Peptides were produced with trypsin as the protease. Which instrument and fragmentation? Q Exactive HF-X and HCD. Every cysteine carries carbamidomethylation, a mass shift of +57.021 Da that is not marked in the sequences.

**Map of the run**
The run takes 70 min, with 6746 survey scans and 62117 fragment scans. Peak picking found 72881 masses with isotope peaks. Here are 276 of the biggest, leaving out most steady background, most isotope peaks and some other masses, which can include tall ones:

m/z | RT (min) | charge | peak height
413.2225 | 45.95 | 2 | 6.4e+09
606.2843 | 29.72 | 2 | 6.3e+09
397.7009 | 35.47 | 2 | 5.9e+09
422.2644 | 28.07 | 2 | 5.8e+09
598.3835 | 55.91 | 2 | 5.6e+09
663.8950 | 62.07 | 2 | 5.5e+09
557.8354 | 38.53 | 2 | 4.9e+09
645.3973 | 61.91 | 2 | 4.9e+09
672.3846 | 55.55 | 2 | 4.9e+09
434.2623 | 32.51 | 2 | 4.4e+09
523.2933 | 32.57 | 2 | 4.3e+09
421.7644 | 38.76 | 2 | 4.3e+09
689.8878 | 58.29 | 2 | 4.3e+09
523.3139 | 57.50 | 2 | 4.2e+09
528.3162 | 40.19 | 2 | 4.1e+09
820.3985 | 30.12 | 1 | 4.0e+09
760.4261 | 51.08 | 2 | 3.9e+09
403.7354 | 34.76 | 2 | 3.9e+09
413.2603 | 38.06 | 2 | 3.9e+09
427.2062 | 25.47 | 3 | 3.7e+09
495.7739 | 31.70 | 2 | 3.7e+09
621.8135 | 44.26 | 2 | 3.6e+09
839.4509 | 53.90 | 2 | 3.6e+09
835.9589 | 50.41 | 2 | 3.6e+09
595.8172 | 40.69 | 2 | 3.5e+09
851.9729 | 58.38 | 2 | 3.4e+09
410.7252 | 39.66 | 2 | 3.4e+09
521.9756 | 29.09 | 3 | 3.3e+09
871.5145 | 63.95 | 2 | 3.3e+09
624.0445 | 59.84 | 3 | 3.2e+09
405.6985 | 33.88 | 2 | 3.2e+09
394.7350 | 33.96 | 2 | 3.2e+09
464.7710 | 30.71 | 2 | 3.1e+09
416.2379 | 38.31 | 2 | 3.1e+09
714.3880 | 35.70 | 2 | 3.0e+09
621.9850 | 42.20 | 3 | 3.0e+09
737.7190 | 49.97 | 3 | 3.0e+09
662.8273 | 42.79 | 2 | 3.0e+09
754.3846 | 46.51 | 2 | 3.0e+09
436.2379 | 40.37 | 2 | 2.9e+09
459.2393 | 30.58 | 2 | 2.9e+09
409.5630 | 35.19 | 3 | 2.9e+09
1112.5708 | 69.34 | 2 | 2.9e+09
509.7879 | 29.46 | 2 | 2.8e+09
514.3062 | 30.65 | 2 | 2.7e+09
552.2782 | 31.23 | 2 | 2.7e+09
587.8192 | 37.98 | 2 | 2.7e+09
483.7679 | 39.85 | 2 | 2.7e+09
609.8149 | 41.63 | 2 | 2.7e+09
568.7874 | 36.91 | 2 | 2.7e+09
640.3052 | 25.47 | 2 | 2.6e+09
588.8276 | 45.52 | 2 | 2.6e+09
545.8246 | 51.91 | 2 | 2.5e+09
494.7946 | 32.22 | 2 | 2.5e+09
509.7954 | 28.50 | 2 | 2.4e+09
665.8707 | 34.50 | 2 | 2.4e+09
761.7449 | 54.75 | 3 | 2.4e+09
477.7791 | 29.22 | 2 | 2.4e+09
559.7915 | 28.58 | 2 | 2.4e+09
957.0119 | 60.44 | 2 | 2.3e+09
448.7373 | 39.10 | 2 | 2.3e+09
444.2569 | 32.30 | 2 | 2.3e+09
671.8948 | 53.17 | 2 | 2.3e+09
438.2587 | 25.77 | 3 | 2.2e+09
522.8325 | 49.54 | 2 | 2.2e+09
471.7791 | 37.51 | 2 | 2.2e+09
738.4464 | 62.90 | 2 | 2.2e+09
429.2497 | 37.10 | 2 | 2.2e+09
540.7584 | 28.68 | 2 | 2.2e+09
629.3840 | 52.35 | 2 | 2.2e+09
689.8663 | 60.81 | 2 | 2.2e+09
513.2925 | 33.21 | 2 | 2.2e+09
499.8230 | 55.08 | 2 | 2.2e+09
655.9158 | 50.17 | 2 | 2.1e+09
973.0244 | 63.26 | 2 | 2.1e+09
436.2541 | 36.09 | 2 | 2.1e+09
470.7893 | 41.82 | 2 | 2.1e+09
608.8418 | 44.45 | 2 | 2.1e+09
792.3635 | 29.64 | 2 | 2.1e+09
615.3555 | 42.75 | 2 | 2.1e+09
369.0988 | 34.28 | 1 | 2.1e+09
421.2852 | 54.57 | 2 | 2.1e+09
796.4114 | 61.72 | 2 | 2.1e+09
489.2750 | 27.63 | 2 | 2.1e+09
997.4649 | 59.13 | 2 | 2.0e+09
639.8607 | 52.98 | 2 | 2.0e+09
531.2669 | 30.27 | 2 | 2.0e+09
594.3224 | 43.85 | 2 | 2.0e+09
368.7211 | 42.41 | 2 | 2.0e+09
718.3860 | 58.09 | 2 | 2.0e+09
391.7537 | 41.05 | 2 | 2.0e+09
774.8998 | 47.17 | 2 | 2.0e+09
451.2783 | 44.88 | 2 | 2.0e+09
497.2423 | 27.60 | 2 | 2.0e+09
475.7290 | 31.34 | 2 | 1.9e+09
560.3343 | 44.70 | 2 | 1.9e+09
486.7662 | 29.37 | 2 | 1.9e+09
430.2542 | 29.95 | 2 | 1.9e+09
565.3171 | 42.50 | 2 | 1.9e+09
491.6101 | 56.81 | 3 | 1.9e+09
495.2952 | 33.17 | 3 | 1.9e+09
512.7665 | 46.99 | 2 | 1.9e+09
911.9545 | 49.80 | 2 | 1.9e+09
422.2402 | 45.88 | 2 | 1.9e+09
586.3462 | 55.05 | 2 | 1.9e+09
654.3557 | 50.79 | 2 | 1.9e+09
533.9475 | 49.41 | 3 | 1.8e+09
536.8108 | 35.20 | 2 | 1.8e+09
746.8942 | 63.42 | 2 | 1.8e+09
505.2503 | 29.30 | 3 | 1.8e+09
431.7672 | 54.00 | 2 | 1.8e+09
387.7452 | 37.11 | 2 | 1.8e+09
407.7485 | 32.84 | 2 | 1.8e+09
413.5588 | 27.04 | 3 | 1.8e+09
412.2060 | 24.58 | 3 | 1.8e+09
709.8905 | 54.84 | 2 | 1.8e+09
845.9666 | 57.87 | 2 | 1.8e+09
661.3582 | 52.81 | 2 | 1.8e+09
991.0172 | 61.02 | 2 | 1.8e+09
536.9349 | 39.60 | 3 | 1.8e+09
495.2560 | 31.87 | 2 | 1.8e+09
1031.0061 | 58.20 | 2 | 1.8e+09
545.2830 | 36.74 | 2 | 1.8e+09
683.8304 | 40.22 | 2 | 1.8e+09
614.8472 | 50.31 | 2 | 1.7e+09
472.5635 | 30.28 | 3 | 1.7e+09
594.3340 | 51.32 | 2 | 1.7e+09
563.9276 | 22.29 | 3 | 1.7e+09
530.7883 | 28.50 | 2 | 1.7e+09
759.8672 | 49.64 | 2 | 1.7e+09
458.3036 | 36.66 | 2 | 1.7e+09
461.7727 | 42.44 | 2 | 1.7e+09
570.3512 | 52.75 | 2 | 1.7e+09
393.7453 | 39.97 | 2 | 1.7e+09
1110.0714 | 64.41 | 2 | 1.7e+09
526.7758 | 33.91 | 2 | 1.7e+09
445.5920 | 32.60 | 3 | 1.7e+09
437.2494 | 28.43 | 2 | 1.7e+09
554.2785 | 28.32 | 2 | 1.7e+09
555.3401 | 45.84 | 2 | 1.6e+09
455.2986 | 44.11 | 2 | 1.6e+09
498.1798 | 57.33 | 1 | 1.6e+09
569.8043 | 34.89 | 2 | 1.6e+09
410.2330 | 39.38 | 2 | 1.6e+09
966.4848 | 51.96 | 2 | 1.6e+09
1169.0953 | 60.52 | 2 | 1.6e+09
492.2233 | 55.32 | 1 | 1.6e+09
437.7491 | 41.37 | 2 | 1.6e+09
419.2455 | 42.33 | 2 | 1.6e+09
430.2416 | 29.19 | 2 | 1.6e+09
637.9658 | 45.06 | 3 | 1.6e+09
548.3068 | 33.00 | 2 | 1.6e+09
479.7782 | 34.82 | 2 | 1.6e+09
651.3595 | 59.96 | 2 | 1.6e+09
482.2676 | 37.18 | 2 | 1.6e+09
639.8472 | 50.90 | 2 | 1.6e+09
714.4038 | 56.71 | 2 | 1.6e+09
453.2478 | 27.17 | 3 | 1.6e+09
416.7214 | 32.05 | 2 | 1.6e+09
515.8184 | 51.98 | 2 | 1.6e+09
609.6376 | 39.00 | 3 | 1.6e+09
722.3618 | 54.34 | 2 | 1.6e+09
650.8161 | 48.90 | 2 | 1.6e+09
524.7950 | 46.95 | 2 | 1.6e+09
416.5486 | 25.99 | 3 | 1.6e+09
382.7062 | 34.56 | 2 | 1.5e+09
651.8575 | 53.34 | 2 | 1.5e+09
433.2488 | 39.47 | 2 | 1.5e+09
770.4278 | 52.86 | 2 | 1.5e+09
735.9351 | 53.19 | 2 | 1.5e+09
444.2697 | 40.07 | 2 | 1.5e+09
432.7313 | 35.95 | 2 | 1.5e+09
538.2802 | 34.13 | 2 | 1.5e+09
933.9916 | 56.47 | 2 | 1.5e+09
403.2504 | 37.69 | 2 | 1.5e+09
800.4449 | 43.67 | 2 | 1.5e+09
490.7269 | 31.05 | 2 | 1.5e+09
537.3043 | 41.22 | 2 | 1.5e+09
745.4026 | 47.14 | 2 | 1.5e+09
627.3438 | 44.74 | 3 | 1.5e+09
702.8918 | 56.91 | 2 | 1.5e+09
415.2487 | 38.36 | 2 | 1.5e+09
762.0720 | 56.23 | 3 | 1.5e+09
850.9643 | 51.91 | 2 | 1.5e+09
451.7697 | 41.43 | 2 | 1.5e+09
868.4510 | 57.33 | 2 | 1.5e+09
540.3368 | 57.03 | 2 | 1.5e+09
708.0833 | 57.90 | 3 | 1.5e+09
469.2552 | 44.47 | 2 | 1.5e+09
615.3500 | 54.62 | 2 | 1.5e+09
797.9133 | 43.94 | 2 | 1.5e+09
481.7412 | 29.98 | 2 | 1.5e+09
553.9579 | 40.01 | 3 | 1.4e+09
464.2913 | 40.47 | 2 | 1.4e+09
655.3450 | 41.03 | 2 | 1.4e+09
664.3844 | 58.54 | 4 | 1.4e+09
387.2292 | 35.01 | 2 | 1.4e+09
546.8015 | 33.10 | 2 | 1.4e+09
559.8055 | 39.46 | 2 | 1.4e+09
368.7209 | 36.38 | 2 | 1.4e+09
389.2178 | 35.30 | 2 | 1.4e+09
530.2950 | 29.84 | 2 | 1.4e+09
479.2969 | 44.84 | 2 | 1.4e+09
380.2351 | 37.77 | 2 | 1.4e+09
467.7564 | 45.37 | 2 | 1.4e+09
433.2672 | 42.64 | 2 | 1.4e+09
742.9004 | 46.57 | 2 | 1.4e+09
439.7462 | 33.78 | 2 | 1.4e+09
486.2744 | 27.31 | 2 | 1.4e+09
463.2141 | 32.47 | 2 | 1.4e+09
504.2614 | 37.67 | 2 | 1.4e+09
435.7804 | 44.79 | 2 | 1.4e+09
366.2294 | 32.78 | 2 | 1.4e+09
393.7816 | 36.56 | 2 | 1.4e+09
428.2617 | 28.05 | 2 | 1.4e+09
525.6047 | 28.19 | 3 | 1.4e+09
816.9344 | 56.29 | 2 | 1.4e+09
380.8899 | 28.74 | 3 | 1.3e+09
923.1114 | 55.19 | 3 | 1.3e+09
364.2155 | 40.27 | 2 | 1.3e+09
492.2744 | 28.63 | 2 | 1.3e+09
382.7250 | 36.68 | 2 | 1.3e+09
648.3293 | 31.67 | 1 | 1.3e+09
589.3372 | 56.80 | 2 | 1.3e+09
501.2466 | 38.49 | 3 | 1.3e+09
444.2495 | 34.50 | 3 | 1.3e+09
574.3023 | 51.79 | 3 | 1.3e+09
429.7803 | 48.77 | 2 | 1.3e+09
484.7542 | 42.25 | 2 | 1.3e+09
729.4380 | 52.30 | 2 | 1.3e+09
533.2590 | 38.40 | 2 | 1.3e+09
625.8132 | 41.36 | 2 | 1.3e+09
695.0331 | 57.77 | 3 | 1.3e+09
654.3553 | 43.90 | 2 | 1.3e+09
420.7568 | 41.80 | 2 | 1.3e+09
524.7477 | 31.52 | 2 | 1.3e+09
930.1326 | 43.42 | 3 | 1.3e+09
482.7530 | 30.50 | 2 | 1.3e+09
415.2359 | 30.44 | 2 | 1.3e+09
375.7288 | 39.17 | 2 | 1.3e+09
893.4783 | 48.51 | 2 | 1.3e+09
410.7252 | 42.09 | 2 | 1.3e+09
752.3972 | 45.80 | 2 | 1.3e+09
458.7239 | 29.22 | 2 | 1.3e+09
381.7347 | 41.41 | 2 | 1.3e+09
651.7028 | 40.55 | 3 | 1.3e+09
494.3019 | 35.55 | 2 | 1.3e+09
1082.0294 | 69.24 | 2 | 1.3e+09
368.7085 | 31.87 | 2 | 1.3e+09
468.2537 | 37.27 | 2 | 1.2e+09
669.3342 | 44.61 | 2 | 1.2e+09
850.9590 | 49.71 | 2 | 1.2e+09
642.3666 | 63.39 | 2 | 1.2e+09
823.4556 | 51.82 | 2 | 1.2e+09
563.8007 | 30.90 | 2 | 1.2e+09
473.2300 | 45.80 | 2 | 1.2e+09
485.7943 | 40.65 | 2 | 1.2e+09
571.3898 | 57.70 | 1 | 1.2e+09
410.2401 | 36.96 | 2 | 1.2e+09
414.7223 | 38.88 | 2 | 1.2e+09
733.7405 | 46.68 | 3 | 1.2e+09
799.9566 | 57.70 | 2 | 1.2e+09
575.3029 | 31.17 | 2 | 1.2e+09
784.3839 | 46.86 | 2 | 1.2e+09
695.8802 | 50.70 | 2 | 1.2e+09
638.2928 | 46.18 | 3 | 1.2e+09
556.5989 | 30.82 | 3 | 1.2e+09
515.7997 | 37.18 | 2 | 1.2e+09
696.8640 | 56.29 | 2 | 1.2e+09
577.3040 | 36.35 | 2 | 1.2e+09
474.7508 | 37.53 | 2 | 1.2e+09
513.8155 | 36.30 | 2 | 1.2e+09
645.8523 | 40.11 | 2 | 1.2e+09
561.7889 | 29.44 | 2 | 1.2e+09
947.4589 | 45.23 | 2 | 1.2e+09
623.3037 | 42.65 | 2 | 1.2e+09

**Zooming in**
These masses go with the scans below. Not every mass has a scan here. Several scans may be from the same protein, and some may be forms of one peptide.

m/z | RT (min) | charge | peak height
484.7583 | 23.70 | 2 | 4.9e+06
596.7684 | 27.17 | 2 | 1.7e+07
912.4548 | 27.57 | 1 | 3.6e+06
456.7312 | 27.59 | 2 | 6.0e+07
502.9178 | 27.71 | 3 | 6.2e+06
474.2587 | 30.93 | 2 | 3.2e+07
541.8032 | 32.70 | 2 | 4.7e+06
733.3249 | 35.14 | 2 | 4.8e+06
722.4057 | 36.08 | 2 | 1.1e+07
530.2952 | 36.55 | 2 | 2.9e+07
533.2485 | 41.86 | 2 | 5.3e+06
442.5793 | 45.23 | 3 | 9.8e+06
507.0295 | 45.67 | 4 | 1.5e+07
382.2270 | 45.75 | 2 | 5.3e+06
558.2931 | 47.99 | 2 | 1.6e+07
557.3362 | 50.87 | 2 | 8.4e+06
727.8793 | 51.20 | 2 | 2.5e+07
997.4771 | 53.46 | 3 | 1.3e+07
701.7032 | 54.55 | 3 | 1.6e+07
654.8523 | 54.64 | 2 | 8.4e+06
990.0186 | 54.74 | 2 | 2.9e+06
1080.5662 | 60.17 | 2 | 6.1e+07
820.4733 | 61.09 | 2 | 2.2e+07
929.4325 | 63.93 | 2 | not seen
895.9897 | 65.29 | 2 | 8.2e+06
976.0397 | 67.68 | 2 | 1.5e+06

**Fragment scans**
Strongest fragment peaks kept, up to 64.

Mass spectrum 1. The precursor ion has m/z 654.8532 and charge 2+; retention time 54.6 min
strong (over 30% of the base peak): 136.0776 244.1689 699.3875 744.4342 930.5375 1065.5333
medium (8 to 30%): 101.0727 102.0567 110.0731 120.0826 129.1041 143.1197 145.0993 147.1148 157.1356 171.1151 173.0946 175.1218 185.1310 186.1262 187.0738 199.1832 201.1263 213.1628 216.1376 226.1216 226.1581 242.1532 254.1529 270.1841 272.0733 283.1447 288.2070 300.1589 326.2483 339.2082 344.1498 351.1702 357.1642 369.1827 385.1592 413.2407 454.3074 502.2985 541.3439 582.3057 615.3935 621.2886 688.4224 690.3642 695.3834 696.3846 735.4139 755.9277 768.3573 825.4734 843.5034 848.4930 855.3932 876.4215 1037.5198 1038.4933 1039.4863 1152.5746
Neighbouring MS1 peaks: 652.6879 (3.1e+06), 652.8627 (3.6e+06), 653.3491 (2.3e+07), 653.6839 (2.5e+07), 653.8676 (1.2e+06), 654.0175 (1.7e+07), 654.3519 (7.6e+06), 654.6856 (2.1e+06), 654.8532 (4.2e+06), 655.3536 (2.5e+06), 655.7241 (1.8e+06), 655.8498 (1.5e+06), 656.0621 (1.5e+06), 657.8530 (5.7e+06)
ID: CQ[Ammonia-loss]LVHFSPLPK
Assignment confidence: 75%
Runners-up: nothing close
Protein: DNA polymerase III subunit delta (holB, A0AAW8R9U1), if the peptide is right
Matched peaks:
ion	m/z
y1	147.1148
y2	244.1689
y4	454.3074
y5	541.3439
y7	825.4734
y7++	413.2407
b2	272.0733
b3	385.1592
b5	621.2886
b6	768.3573
b7	855.3932
b9	1065.5333
y1-H2O	129.1041
y2-H2O	226.1581
a3	357.1642
Imm-H	110.0731
Imm-F	120.0826

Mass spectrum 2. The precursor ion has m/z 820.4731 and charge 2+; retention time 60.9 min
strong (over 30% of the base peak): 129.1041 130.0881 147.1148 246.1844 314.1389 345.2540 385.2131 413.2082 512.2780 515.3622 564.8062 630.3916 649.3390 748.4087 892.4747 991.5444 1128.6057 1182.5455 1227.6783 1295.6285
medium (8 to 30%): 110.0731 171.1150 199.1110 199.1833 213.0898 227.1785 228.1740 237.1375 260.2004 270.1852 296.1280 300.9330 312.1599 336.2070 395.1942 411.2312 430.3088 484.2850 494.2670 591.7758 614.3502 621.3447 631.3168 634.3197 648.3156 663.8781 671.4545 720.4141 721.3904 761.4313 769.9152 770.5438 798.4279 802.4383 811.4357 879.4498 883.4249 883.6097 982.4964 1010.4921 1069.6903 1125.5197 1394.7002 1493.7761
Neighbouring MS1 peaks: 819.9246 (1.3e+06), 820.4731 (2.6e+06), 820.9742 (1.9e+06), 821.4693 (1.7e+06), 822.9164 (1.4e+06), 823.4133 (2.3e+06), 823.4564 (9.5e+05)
ID: VDNNQWLVQIGILK
Assignment confidence: 90%
Runners-up: nothing close
Protein: Endonuclease MutS2 (mutS2, A0A7Z8CYL2)
Matched peaks:
ion	m/z
y1	147.1148
y2	260.2004
y4	430.3088
y6	671.4545
y8	883.6097
y9	1069.6903
y1-H2O	129.1041
y1-NH3	130.0881

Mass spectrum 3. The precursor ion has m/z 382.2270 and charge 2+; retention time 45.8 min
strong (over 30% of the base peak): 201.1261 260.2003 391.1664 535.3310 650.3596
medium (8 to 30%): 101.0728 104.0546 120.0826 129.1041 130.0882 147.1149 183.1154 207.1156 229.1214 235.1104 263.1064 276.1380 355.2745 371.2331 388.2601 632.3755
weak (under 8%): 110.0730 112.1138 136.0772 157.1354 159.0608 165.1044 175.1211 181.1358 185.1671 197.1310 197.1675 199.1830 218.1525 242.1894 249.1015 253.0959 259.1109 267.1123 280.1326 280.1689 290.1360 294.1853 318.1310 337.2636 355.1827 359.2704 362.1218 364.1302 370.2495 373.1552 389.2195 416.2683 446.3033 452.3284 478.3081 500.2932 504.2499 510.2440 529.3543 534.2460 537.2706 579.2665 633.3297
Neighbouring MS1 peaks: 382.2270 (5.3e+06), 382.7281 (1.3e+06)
ID: LDFIGAK
Assignment confidence: 95%
Runners-up: nothing close
Protein: Endonuclease MutS2 (mutS2, A0A7Z8CYL2)
Matched peaks:
ion	m/z
y1	147.1149
y2	218.1525
y4	388.2601
y5	535.3310
y6	650.3596
b2	229.1214
y1-H2O	129.1041
y1-NH3	130.0882
y4-H2O	370.2495
y4-NH3	371.2331
y6-NH3	633.3297
a2	201.1261
internal DF-CO	235.1104
internal DF	263.1064
Imm-F	120.0826

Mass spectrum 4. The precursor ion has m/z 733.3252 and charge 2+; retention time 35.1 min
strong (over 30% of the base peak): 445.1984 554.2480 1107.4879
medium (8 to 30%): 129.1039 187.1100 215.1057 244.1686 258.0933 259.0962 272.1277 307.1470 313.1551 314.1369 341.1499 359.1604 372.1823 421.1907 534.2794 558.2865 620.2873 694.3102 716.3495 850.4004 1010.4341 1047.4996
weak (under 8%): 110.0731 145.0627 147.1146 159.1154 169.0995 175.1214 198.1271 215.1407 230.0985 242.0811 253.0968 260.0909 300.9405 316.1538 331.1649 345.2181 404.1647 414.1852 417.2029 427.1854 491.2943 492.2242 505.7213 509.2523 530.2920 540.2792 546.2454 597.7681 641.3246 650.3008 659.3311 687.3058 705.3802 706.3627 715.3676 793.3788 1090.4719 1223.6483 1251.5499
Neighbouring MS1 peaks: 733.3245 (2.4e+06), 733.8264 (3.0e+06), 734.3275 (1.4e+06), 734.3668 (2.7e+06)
ID: VDGSPCGVCLNCK
Assignment confidence: 99%
Runners-up: nothing close
Protein: DNA polymerase III subunit delta (holB, A0AAW8R9U1)
Matched peaks:
ion	m/z
y1	147.1146
y2	307.1470
y3	421.1907
y4	534.2794
y5	694.3102
y6	793.3788
y7	850.4004
y8	1010.4341
y8++	505.7213
y9	1107.4879
y9++	554.2480
y10++	597.7681
y11	1251.5499
b2	215.1057
b3	272.1277
b4	359.1604
y1-H2O	129.1039
y3-NH3	404.1647
b4-H2O	341.1499
a2	187.1100
a4	331.1649
internal GS	145.0627
internal PC-CO	230.0985
internal DGS-H2O	242.0811
internal PC	258.0933
internal DGS	260.0909
internal PCGV	414.1852
internal PCGVCL	687.3058

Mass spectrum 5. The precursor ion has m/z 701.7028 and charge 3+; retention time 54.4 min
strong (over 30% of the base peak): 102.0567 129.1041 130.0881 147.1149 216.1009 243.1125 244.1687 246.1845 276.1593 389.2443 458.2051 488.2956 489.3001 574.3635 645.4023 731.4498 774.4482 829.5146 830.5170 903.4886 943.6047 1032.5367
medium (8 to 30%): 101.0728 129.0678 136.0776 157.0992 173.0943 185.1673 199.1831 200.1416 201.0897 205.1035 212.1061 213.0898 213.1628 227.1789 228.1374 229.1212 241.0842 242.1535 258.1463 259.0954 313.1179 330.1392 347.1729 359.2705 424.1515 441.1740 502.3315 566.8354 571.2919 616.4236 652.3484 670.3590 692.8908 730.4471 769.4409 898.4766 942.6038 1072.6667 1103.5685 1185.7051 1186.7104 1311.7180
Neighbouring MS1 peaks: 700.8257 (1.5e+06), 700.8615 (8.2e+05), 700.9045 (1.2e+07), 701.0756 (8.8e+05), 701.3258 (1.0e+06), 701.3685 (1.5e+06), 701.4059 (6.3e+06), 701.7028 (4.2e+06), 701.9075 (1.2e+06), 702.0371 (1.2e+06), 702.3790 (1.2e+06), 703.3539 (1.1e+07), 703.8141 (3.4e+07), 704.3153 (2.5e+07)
ID: EKANQVVETAEEEASQIVK with an M+1 precursor
Assignment confidence: 99%
Runners-up: nothing close
Protein: Endonuclease MutS2 (mutS2, A0A7Z8CYL2)
Matched peaks:
ion	m/z
y1	147.1149
y2	246.1845
y3	359.2705
y4++	244.1687
y5	574.3635
y6	645.4023
y7	774.4482
y8	903.4886
y9	1032.5367
y10	1103.5685
b2	258.1463
b5	571.2919
b6	670.3590
b8	898.4766
y1-H2O	129.1041
y1-NH3	130.0881
b6-H2O	652.3484
a1	102.0567
Imm-Q	101.0728

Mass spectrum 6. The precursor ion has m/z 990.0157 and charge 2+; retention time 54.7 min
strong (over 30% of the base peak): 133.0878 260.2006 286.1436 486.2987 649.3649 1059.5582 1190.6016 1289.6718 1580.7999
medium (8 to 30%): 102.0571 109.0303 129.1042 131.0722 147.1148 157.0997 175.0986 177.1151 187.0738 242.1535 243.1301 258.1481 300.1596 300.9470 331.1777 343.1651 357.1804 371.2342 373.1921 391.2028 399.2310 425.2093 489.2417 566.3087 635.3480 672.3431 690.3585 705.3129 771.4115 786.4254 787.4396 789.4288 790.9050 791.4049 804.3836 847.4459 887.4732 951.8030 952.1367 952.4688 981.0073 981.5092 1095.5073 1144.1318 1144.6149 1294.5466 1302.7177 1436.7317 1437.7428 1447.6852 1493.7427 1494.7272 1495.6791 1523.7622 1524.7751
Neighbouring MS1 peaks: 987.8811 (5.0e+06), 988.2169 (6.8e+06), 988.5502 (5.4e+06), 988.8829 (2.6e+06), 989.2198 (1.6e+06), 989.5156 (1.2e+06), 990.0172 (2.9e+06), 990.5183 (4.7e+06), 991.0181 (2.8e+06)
ID: VGEIGSFVMATTHYPELK
Assignment confidence: 99%
Runners-up: nothing close
Protein: Endonuclease MutS2 (mutS2, A0A7Z8CYL2)
Matched peaks:
ion	m/z
y1	147.1148
y2	260.2006
y4	486.2987
y5	649.3649
y6	786.4254
y7	887.4732
y9	1059.5582
y10	1190.6016
y11	1289.6718
y12	1436.7317
y14	1580.7999
y14++	790.9050
y15++	847.4459
b2	157.0997
b3	286.1436
b4	399.2310
b7	690.3585
b8	789.4288
b14	1493.7427
y3-H2O	371.2342
b7-H2O	672.3431
b8-H2O	771.4115
a2	129.1042
a3	258.1481
parent-H2O++	981.0073
parent-NH3++	981.5092
internal GE	187.0738
internal GEI	300.1596
internal GEIG	357.1804
internal GSFV	391.2028
Imm-E	102.0571
y14++ M+1	791.4049
y12 M+1	1437.7428

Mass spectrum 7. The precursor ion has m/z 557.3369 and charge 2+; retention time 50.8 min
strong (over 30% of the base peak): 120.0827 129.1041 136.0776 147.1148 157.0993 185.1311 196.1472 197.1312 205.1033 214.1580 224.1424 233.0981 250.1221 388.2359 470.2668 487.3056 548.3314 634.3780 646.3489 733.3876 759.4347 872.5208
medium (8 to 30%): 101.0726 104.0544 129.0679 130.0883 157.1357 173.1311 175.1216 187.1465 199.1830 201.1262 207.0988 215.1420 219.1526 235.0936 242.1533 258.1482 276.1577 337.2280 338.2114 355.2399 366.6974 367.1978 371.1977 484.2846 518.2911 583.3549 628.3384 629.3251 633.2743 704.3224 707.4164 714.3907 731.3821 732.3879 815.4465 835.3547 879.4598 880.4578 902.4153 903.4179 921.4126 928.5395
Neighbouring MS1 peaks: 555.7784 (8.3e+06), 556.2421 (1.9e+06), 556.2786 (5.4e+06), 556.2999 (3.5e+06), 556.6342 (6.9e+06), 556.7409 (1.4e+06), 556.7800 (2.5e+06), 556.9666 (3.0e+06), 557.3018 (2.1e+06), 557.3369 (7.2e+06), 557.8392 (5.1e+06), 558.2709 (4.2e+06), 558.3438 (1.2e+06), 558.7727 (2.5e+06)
ID: QILLQELEK
Assignment confidence: 99%
Runners-up: nothing close
Protein: DNA polymerase III subunit delta (holB, A0AAW8R9U1)
Matched peaks:
ion	m/z
y1	147.1148
y2	276.1577
y4	518.2911
y5	646.3489
y6	759.4347
y7	872.5208
b2	242.1533
b3	355.2399
y1-H2O	129.1041
y1-NH3	130.0883
y2-H2O	258.1482
y5-H2O	628.3384
y5-NH3	629.3251
b2-H2O	224.1424
b3-H2O	337.2280
b3-NH3	338.2114
b6-H2O	707.4164
a1	101.0726
a2	214.1580
parent-H2O++	548.3314
internal LQE	371.1977
internal LLQE	484.2846
Likely also present: MREESISSIFVVNR, 3+, precursor 556.30. Ions: y1 175.1216, y3 388.2359, y4 487.3056, b5 633.2743, y5 634.3780

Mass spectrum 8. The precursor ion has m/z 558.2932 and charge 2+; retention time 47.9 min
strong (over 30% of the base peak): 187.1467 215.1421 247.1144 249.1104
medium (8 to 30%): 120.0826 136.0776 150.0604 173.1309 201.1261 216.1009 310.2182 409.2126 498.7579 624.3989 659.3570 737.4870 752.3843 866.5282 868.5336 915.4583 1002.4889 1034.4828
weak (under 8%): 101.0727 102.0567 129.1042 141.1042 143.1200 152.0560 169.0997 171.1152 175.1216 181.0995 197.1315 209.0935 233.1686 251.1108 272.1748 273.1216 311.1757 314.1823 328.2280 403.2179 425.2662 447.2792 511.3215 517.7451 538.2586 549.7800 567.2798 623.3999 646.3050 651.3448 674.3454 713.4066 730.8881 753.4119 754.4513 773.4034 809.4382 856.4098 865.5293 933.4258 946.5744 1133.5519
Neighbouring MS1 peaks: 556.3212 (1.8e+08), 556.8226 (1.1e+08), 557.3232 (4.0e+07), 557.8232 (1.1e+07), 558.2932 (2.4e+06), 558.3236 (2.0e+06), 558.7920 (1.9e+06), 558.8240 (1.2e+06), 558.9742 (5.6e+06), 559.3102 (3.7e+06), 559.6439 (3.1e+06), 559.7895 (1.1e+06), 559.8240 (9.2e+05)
ID: ISYTLEFDK
Assignment confidence: 99%
Runners-up: nothing close
Protein: Endonuclease MutS2 (mutS2, A0A7Z8CYL2)
Matched peaks:
ion	m/z
y3	409.2126
y4	538.2586
y5	651.3448
y6	752.3843
y7	915.4583
y8	1002.4889
b2	201.1261
y1-H2O	129.1042
a2	173.1309
parent-NH3++	549.7800
Imm-E	102.0567
Imm-F	120.0826
Imm-Y	136.0776
Likely also present: TLLTLVTCNPDGSKR, 3+, precursor 558.97. Ions: y1 175.1216, b2 215.1421, b3 328.2280, y6 659.3570, y7 773.4034, y9 1034.4828, y10 1133.5519

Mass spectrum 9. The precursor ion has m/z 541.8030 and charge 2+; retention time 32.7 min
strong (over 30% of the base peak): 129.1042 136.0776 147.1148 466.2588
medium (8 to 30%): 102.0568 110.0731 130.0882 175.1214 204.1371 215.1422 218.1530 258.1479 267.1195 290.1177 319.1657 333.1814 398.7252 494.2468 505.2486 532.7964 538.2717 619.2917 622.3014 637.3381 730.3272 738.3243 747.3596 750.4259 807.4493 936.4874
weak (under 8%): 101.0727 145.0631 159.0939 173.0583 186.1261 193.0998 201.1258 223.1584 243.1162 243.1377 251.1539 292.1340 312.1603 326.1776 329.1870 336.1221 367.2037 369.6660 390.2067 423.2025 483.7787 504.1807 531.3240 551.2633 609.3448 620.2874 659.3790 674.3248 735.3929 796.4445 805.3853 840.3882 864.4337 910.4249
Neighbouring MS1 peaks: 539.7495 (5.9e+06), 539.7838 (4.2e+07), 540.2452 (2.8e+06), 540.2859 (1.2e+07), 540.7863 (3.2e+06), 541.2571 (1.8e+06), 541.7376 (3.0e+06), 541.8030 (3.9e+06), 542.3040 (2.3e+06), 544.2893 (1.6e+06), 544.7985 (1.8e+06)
ID: KEHELIDAK
Assignment confidence: 98%
Runners-up: nothing close
Protein: Endonuclease MutS2 (mutS2, A0A7Z8CYL2)
Matched peaks:
ion	m/z
y1	147.1148
y2	218.1530
y3	333.1814
b2	258.1479
b5	637.3381
b6	750.4259
b8	936.4874
y1-H2O	129.1042
y1-NH3	130.0882
y2-NH3	201.1258
y7-H2O	807.4493
b6-NH3++	367.2037
a5	609.3448
parent-H2O++	532.7964
Imm-E	102.0568
Imm-H	110.0731

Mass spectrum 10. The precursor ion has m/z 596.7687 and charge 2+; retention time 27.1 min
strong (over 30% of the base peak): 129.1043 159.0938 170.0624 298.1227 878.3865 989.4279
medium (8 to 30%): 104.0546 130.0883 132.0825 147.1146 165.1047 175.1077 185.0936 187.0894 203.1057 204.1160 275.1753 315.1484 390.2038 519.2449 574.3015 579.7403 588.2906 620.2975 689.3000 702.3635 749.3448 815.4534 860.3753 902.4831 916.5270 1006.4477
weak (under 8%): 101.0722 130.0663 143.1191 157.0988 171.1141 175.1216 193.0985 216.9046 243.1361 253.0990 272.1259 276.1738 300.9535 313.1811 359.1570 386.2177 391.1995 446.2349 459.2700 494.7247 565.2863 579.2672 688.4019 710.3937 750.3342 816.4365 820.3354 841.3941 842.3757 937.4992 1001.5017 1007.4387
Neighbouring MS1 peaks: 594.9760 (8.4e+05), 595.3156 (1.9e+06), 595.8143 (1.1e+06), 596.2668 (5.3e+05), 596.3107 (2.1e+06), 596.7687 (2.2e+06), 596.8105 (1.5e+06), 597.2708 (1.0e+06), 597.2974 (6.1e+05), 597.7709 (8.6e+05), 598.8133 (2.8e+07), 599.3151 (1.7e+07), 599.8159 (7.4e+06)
ID: WQEETEDGAK
Assignment confidence: 99%
Runners-up: nothing close
Protein: Endonuclease MutS2 (mutS2, A0A7Z8CYL2)
Matched peaks:
ion	m/z
y1	147.1146
y3	275.1753
y4	390.2038
y5	519.2449
y6	620.2975
y7	749.3448
y8	878.3865
y9	1006.4477
b2	315.1484
y1-H2O	129.1043
y1-NH3	130.0883
y8-H2O	860.3753
y9-NH3	989.4279
y9-H2O++	494.7247
b2-NH3	298.1227
Imm-Q	101.0722
Imm-W	159.0938

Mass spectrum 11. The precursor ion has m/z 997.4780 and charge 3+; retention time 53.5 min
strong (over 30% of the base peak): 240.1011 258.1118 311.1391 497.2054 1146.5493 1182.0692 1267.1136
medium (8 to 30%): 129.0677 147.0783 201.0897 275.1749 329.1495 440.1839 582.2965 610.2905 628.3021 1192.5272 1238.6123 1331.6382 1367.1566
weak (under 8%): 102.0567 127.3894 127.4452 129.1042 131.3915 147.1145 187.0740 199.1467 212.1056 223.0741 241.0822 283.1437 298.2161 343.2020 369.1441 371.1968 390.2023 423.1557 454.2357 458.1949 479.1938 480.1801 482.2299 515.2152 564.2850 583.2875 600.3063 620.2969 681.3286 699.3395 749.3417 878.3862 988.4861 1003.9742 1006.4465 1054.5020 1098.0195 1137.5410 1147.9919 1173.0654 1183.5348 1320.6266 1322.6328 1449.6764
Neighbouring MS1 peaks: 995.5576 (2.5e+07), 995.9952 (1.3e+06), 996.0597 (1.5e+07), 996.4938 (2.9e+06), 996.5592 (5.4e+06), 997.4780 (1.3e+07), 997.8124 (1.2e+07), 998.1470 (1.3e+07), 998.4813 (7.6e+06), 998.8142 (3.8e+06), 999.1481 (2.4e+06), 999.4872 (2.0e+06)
Compared with scan 10, the neutral mass is about 1797.89 Da heavier. Shared peaks include scan 10's y1, y3, y4, y6, y7, y8 and y9.
ID: EQAEGIAPSTSIEEVEKWQEETEDGAK
Assignment confidence: 99%
Runners-up: nothing close
Protein: Endonuclease MutS2 (mutS2, A0A7Z8CYL2)
Matched peaks:
ion	m/z
y1	147.1145
y3	275.1749
y4	390.2023
y6	620.2969
y7	749.3417
y8	878.3862
y9	1006.4465
y10	1192.5272
y11	1320.6266
y12	1449.6764
y17++	1003.9742
y18++	1054.5020
y19++	1098.0195
y20++	1146.5493
y21++	1182.0692
y22++	1238.6123
y23++	1267.1136
y24++	1331.6382
y25++	1367.1566
b2	258.1118
b3	329.1495
b4	458.1949
b5	515.2152
b6	628.3021
b7	699.3395
y1-H2O	129.1042
y20-H2O++	1137.5410
y21-H2O++	1173.0654
y24-H2O++	1322.6328
b2-H2O	240.1011
b2-NH3	241.0822
b3-H2O	311.1391
b4-H2O	440.1839
b5-H2O	497.2054
b6-H2O	610.2905
b7-H2O	681.3286
a1	102.0567
a6	600.3063
internal GA	129.0677
internal EG	187.0740
internal AE	201.0897
internal AEGI	371.1968

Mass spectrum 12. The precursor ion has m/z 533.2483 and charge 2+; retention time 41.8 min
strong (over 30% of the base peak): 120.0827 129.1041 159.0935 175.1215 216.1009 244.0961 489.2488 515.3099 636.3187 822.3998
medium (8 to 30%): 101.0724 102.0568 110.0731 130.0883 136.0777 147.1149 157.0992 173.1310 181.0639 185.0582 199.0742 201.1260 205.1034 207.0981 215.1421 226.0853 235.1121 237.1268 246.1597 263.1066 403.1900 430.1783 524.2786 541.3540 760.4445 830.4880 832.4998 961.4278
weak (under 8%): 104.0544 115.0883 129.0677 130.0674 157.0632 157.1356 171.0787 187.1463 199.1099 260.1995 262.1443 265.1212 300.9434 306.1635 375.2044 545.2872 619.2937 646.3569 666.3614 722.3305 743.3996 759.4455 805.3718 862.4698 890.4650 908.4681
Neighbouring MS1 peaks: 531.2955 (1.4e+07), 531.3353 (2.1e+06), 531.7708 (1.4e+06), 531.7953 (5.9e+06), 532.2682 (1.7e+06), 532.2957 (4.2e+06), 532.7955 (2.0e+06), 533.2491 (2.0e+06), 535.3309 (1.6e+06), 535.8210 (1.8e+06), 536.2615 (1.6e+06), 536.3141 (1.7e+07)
ID: NEWFNEAR
Assignment confidence: 99%
Runners-up: nothing close
Protein: DNA polymerase III subunit delta (holB, A0AAW8R9U1)
Matched peaks:
ion	m/z
y1	175.1215
y2	246.1597
y3	375.2044
y4	489.2488
y5	636.3187
y6	822.3998
b2	244.0961
b3	430.1783
y5-NH3	619.2937
y6-NH3	805.3718
y6-NH3++	403.1900
b2-H2O	226.0853
a2	216.1009
Imm-E	102.0568
Imm-F	120.0827
Imm-W	159.0935

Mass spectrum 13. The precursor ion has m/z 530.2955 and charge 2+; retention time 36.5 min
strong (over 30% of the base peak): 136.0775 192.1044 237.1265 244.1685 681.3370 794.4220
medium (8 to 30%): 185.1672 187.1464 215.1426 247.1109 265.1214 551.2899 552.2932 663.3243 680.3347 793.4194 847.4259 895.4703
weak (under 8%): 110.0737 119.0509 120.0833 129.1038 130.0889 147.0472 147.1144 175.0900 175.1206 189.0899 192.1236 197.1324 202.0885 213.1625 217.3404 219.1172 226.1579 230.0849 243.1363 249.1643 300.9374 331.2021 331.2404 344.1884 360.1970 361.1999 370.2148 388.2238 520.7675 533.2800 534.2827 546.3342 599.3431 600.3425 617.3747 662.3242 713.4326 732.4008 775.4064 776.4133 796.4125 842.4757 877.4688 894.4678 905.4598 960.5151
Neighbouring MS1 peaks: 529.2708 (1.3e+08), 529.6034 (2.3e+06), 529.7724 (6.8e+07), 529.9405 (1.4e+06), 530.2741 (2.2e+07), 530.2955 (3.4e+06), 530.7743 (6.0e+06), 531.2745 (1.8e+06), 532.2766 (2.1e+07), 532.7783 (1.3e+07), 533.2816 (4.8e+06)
ID: VLDDASQALK
Assignment confidence: 90%
Runners-up: nothing close
Protein: Endonuclease MutS2 (mutS2, A0A7Z8CYL2)
Matched peaks:
ion	m/z
y1	147.1144
y3	331.2404
y5	546.3342
y6	617.3747
y7	732.4008
y8	847.4259
y9	960.5151
b2	213.1625
y1-H2O	129.1038
y1-NH3	130.0889
y6-NH3	600.3425
b9-H2O	895.4703
a2	185.1672
Likely also present: YTIEYGSPK, 2+, precursor 529.27. Ions: y2 244.1685, b2 265.1214, y3 331.2021, y4 388.2238, y5 551.2899, y6 680.3347, y7 793.4194, y8 894.4678

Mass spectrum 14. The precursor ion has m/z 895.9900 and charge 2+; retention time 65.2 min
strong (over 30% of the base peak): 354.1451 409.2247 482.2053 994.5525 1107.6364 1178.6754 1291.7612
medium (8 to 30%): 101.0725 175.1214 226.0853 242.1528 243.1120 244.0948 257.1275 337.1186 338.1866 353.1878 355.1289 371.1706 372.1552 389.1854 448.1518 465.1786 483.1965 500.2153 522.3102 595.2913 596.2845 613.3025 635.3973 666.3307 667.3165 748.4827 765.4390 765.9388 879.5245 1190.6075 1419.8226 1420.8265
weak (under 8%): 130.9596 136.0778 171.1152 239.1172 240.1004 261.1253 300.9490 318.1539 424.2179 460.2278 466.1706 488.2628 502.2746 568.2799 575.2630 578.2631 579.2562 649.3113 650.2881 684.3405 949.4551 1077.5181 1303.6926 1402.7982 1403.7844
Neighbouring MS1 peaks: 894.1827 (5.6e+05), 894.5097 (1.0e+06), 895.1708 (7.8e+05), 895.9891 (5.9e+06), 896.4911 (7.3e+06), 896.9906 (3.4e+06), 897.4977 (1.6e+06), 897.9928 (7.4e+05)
ID: ENQQLALDMLLLAYR
Assignment confidence: 99%
Runners-up: nothing close
Protein: DNA polymerase III subunit delta (holB, A0AAW8R9U1)
Matched peaks:
ion	m/z
y1	175.1214
y2	338.1866
y3	409.2247
y4	522.3102
y5	635.3973
y6	748.4827
y7	879.5245
y8	994.5525
y9	1107.6364
y10	1178.6754
y11	1291.7612
y12	1419.8226
b2	244.0948
b3	372.1552
b4	500.2153
b5	613.3025
b6	684.3405
y12-NH3	1402.7982
y13-H2O++	765.4390
b2-H2O	226.0853
b3-H2O	354.1451
b3-NH3	355.1289
b4-H2O	482.2053
b5-H2O	595.2913
b6-H2O	666.3307
b6-NH3	667.3165
internal NQ	243.1120
internal QQ	257.1275
internal NQQ	371.1706
Imm-Q	101.0725
Imm-Y	136.0778
y13-H2O++ M+1	765.9388
y12 M+1	1420.8265
Likely also present: VAAVM[Oxidation]ILQNFLDGNRN, 2+, precursor 895.98. Ions: b2 171.1152, b3 242.1528, b5 488.2628, y5 575.2630, y8 949.4551, y9 1077.5181, y10 1190.6075, y11 1303.6926

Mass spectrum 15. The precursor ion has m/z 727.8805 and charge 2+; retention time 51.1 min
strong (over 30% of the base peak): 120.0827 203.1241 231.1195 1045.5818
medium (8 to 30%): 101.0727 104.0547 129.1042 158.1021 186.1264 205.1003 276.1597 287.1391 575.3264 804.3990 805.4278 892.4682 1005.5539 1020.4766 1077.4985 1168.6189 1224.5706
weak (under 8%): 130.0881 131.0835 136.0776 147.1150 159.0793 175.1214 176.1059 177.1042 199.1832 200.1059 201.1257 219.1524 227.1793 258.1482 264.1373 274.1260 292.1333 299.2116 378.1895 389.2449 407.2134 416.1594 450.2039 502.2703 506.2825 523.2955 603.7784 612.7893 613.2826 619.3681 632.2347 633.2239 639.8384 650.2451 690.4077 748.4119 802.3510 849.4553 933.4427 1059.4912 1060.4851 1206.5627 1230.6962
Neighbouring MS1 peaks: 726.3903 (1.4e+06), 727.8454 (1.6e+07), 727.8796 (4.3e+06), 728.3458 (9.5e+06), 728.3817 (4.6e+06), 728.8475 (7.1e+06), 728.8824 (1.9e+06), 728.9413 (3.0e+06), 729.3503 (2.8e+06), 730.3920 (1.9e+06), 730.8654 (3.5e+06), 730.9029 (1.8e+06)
ID: SAQYLSDAIVTMR
Assignment confidence: 99%
Runners-up: nothing close
Protein: Endonuclease MutS2 (mutS2, A0A7Z8CYL2)
Matched peaks:
ion	m/z
y1	175.1214
y3	407.2134
y4	506.2825
y5	619.3681
y6	690.4077
y7	805.4278
y8	892.4682
y9	1005.5539
y10	1168.6189
b2	159.0793
b3	287.1391
b4	450.2039
y11-H2O++	639.8384
a2	131.0835
Imm-Q	101.0727
Imm-M	104.0547
Imm-Y	136.0776
Likely also present: MVFGSENDWIEK, 2+, precursor 727.85. Ions: y1 147.1150, b2 231.1195, y2 276.1597, b3 378.1895, y3 389.2449, y4 575.3264, y6 804.3990, y7 933.4427, y8 1020.4766, y9 1077.4985, y10 1224.5706

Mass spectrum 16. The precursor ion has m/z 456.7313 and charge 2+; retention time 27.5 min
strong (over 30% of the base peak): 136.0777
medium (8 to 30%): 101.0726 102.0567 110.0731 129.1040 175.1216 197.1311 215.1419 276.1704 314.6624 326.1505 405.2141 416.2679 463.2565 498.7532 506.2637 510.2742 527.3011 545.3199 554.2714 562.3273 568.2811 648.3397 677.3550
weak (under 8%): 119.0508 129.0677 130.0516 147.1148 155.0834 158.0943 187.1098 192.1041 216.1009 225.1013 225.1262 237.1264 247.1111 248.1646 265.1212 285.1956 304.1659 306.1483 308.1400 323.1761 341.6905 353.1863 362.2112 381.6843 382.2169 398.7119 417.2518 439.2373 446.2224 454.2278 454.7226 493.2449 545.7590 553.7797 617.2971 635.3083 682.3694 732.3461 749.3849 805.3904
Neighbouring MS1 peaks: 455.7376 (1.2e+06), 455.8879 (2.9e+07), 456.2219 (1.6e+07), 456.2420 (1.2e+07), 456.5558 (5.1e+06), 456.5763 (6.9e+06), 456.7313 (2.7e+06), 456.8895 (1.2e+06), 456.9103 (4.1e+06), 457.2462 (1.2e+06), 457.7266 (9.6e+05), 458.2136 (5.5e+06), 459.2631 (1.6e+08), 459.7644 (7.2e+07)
ID: YTSSELGR
Assignment confidence: 90%
Runners-up: nothing close
Protein: Endonuclease MutS2 (mutS2, A0A7Z8CYL2)
Matched peaks:
ion	m/z
y1	175.1216
y6	648.3397
y7	749.3849
b2	265.1212
y1-NH3	158.0943
y7-NH3	732.3461
b2-H2O	247.1111
a2	237.1264
Imm-Y	136.0777

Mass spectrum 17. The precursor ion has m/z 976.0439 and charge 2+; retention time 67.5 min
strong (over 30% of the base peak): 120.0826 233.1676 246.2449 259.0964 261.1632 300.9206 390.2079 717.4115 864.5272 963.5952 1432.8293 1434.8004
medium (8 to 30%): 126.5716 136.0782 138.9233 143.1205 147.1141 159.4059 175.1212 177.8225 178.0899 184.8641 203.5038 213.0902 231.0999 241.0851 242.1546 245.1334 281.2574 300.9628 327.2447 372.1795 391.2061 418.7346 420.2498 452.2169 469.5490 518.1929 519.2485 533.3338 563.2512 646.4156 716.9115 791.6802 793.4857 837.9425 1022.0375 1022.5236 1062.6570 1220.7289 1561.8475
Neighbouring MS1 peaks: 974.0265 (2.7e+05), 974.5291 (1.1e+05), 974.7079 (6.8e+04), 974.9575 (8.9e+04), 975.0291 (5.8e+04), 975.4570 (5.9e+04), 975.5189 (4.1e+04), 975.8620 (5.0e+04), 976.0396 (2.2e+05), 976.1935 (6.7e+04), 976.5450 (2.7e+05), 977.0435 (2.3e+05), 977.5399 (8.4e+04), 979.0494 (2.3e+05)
ID: FLEEPDGTVVAFLLTTAK
Assignment confidence: 90%
Runners-up: nothing close
Protein: DNA polymerase III subunit delta (holB, A0AAW8R9U1)
Matched peaks:
ion	m/z
y1	147.1141
y4	420.2498
y5	533.3338
y6	646.4156
y7	793.4857
y8	864.5272
y9	963.5952
y10	1062.6570
y12	1220.7289
y14	1432.8293
y14++	716.9115
y15	1561.8475
b2	261.1632
b3	390.2079
b4	519.2485
a2	233.1676
internal PD	213.0902
internal EE-CO	231.0999
internal EE-H2O	241.0851
internal EE	259.0964
internal LEE	372.1795
Imm-F	120.0826
y14++ M+1	717.4115

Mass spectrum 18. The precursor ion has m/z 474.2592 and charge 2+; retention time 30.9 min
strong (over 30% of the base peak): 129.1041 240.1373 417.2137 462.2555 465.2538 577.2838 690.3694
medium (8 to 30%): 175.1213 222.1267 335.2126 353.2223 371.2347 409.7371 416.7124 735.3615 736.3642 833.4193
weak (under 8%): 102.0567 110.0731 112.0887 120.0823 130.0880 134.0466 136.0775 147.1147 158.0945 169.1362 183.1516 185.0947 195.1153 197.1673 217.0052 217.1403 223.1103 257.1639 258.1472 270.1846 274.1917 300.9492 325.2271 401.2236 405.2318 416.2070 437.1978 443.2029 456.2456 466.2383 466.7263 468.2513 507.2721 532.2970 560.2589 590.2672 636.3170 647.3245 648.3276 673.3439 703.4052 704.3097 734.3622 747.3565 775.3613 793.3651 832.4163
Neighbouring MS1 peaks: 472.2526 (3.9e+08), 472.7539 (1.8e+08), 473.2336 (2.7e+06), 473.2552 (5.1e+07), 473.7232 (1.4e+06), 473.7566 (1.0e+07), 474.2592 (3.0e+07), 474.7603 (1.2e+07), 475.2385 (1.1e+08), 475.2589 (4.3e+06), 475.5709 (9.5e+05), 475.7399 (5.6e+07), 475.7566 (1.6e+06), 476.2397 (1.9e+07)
ID: EKLDGMVR
Assignment confidence: 99%
Runners-up: nothing close
Protein: Endonuclease MutS2 (mutS2, A0A7Z8CYL2)
Matched peaks:
ion	m/z
y1	175.1213
y2	274.1917
y3	405.2318
y4	462.2555
y5	577.2838
y6	690.3694
y7++	409.7371
b2	258.1472
b3	371.2347
y1-NH3	158.0945
y2-NH3	257.1639
y5-NH3	560.2589
y6-NH3	673.3439
y7-NH3++	401.2236
b2-H2O	240.1373
b3-H2O	353.2223
b4-H2O	468.2513
a1	102.0567
parent-H2O++	465.2538
Imm-R-NH3	112.0887

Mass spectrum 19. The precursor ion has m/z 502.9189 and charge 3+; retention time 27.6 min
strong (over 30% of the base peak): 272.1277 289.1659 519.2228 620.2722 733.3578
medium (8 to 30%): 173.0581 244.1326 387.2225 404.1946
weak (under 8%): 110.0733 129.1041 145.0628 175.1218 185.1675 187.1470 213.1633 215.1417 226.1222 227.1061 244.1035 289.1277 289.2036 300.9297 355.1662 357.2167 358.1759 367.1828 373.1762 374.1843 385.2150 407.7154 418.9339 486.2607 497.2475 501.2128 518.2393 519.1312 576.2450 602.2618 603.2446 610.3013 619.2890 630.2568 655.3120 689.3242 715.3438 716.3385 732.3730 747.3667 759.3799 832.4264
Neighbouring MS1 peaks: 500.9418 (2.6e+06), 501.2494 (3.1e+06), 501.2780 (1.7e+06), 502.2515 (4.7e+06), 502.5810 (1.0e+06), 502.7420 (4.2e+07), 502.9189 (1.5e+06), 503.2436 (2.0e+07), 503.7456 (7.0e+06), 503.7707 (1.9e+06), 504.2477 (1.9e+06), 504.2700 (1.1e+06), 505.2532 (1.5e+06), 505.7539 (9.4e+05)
ID: no reliable match

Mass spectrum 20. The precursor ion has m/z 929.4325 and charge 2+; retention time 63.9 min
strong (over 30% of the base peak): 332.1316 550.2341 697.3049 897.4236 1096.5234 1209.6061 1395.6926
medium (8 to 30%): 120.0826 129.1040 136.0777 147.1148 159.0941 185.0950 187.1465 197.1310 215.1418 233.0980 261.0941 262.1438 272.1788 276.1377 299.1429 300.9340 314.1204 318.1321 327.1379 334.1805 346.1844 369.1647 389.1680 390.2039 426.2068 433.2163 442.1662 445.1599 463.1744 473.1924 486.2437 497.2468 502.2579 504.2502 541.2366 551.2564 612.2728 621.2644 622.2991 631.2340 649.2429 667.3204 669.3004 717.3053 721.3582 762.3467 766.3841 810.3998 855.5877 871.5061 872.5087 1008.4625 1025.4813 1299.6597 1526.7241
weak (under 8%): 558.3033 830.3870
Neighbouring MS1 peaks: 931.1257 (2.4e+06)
ID: EMAMWLAQSLFCQDK
Assignment confidence: 99%
Runners-up: nothing close
Protein: DNA polymerase III subunit delta (holB, A0AAW8R9U1)
Matched peaks:
ion	m/z
y1	147.1148
y2	262.1438
y3	390.2039
y4	550.2341
y5	697.3049
y6	810.3998
y7	897.4236
y8	1025.4813
y9	1096.5234
y10	1209.6061
y11	1395.6926
y12	1526.7241
b2	261.0941
b3	332.1316
b4	463.1744
b6	762.3467
y1-H2O	129.1040
y8-NH3	1008.4625
b3-H2O	314.1204
b4-H2O	445.1599
a2	233.0980
internal MW	318.1321
internal AMW	389.1680
internal AMWL	502.2579
Imm-F	120.0826
Imm-W	159.0941

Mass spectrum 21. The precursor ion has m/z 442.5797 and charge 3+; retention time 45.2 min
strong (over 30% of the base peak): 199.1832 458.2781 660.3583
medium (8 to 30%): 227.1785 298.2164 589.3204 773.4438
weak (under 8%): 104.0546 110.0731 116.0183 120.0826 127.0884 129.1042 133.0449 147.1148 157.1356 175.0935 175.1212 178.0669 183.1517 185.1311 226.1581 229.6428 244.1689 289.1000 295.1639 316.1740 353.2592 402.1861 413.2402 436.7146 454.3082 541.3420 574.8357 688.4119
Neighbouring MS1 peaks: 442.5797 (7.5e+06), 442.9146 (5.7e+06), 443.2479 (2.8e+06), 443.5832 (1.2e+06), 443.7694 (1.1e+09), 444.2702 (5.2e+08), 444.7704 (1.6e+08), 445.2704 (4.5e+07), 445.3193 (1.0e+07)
ID: CQLVHFSPLPK
Assignment confidence: 90%
Runners-up: nothing close
Protein: DNA polymerase III subunit delta (holB, A0AAW8R9U1)
Matched peaks:
ion	m/z
y1	147.1148
y2	244.1689
y4	454.3082
y5	541.3420
y6	688.4119
y7++	413.2402
b2	289.1000
b3	402.1861
b7++	436.7146
y1-H2O	129.1042
y2-H2O	226.1581
y10-NH3++	574.8357
a1	133.0449
Imm-H	110.0731
Imm-F	120.0826

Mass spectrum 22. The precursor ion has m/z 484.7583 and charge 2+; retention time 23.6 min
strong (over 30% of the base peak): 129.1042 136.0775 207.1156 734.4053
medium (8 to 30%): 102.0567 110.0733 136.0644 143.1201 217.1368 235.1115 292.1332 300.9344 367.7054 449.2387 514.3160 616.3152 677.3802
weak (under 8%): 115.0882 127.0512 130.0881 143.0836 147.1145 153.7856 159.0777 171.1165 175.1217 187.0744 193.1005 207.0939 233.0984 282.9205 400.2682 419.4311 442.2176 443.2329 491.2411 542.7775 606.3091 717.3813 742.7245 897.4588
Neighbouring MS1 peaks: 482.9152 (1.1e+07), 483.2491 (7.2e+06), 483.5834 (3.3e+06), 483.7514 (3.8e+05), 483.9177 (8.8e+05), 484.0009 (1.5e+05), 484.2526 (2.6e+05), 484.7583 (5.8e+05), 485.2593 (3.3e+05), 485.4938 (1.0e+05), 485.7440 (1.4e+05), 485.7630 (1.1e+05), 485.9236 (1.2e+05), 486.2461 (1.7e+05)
ID: AYGYNRPK
Assignment confidence: 99%
Runners-up: nothing close
Protein: Endonuclease MutS2 (mutS2, A0A7Z8CYL2)
Matched peaks:
ion	m/z
y1	147.1145
y3	400.2682
y4	514.3160
y5	677.3802
y6	734.4053
y6++	367.7054
y7	897.4588
y7++	449.2387
b2	235.1115
b3	292.1332
y1-H2O	129.1042
y1-NH3	130.0881
y6-NH3	717.3813
a2	207.1156
internal GYNR	491.2411
Imm-Y	136.0775

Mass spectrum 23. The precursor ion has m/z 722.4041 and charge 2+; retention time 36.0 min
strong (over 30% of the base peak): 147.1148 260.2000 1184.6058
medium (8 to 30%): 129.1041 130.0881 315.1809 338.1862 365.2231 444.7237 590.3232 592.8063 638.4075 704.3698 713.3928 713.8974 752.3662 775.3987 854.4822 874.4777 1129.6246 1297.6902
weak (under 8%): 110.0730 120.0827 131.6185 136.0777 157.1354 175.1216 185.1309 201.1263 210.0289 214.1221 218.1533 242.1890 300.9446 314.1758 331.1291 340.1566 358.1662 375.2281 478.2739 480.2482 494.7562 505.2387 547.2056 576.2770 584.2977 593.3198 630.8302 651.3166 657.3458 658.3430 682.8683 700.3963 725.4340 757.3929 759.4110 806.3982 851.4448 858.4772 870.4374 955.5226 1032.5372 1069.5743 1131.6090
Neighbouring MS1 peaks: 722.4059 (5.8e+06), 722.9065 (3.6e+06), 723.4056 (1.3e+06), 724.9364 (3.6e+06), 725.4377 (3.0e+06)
ID: GTRPLISETNDIK
Assignment confidence: 99%
Runners-up: nothing close
Protein: Endonuclease MutS2 (mutS2, A0A7Z8CYL2)
Matched peaks:
ion	m/z
y1	147.1148
y2	260.2000
y3	375.2281
y5	590.3232
y7	806.3982
y10	1129.6246
b3	315.1809
b6	638.4075
b7	725.4340
b8	854.4822
b9++	478.2739
b10	1069.5743
b11	1184.6058
b11++	592.8063
b12	1297.6902
y1-H2O	129.1041
y1-NH3	130.0881
y2-H2O	242.1890
b11-NH3++	584.2977
parent-H2O++	713.3928
internal IS	201.1263
internal TND	331.1291
parent-H2O++ M+1	713.8974

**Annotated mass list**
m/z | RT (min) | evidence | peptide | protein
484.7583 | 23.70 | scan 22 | AYGYNRPK | mutS2
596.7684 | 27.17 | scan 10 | WQEETEDGAK | mutS2
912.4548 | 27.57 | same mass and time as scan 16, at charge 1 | YTSSELGR | mutS2
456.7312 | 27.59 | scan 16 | YTSSELGR | mutS2
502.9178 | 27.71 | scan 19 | unknown | -
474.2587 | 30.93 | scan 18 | EKLDGMVR | mutS2
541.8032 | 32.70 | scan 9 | KEHELIDAK | mutS2
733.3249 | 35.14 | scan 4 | VDGSPCGVCLNCK | holB
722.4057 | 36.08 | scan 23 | GTRPLISETNDIK | mutS2
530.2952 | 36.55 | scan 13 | VLDDASQALK | mutS2
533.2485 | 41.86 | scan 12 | NEWFNEAR | holB
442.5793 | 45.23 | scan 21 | CQLVHFSPLPK | holB
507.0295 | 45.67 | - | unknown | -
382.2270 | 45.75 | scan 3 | LDFIGAK | mutS2
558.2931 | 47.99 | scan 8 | ISYTLEFDK | mutS2
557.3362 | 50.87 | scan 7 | QILLQELEK | holB
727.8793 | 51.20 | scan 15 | SAQYLSDAIVTMR | mutS2
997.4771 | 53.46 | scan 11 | EQAEGIAPSTSIEEVEKWQEETEDGAK | mutS2
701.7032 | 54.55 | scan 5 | EKANQVVETAEEEASQIVK with an M+1 precursor | mutS2
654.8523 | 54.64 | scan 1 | CQ[Ammonia-loss]LVHFSPLPK (uncertain) | holB, if the peptide is right
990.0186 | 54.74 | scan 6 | VGEIGSFVMATTHYPELK | mutS2
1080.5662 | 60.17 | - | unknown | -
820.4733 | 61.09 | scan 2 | VDNNQWLVQIGILK | mutS2
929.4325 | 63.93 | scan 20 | EMAMWLAQSLFCQDK | holB
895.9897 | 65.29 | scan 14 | ENQQLALDMLLLAYR | holB
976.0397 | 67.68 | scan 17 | FLEEPDGTVVAFLLTTAK | holB

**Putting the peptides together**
- Scans 2, 3, 5, 6, 8, 9, 10, 11, 13, 15, 16, 18, 22 and 23: 14 peptides of Endonuclease MutS2 (mutS2, A0A7Z8CYL2). These scans cover residues 5-13, 21-55, 146-155, 170-177, 180-192, 275-281, 290-302, 436-461, 573-591, 607-615 and 663-676 of its 788 residues.
- Scans 4, 7, 12, 14, 17, 20 and 21: 7 peptides of DNA polymerase III subunit delta (holB, A0AAW8R9U1). These scans cover residues 45-72, 135-152, 163-182, 209-216 and 249-263 of its 330 residues. Scan 1 may belong here too.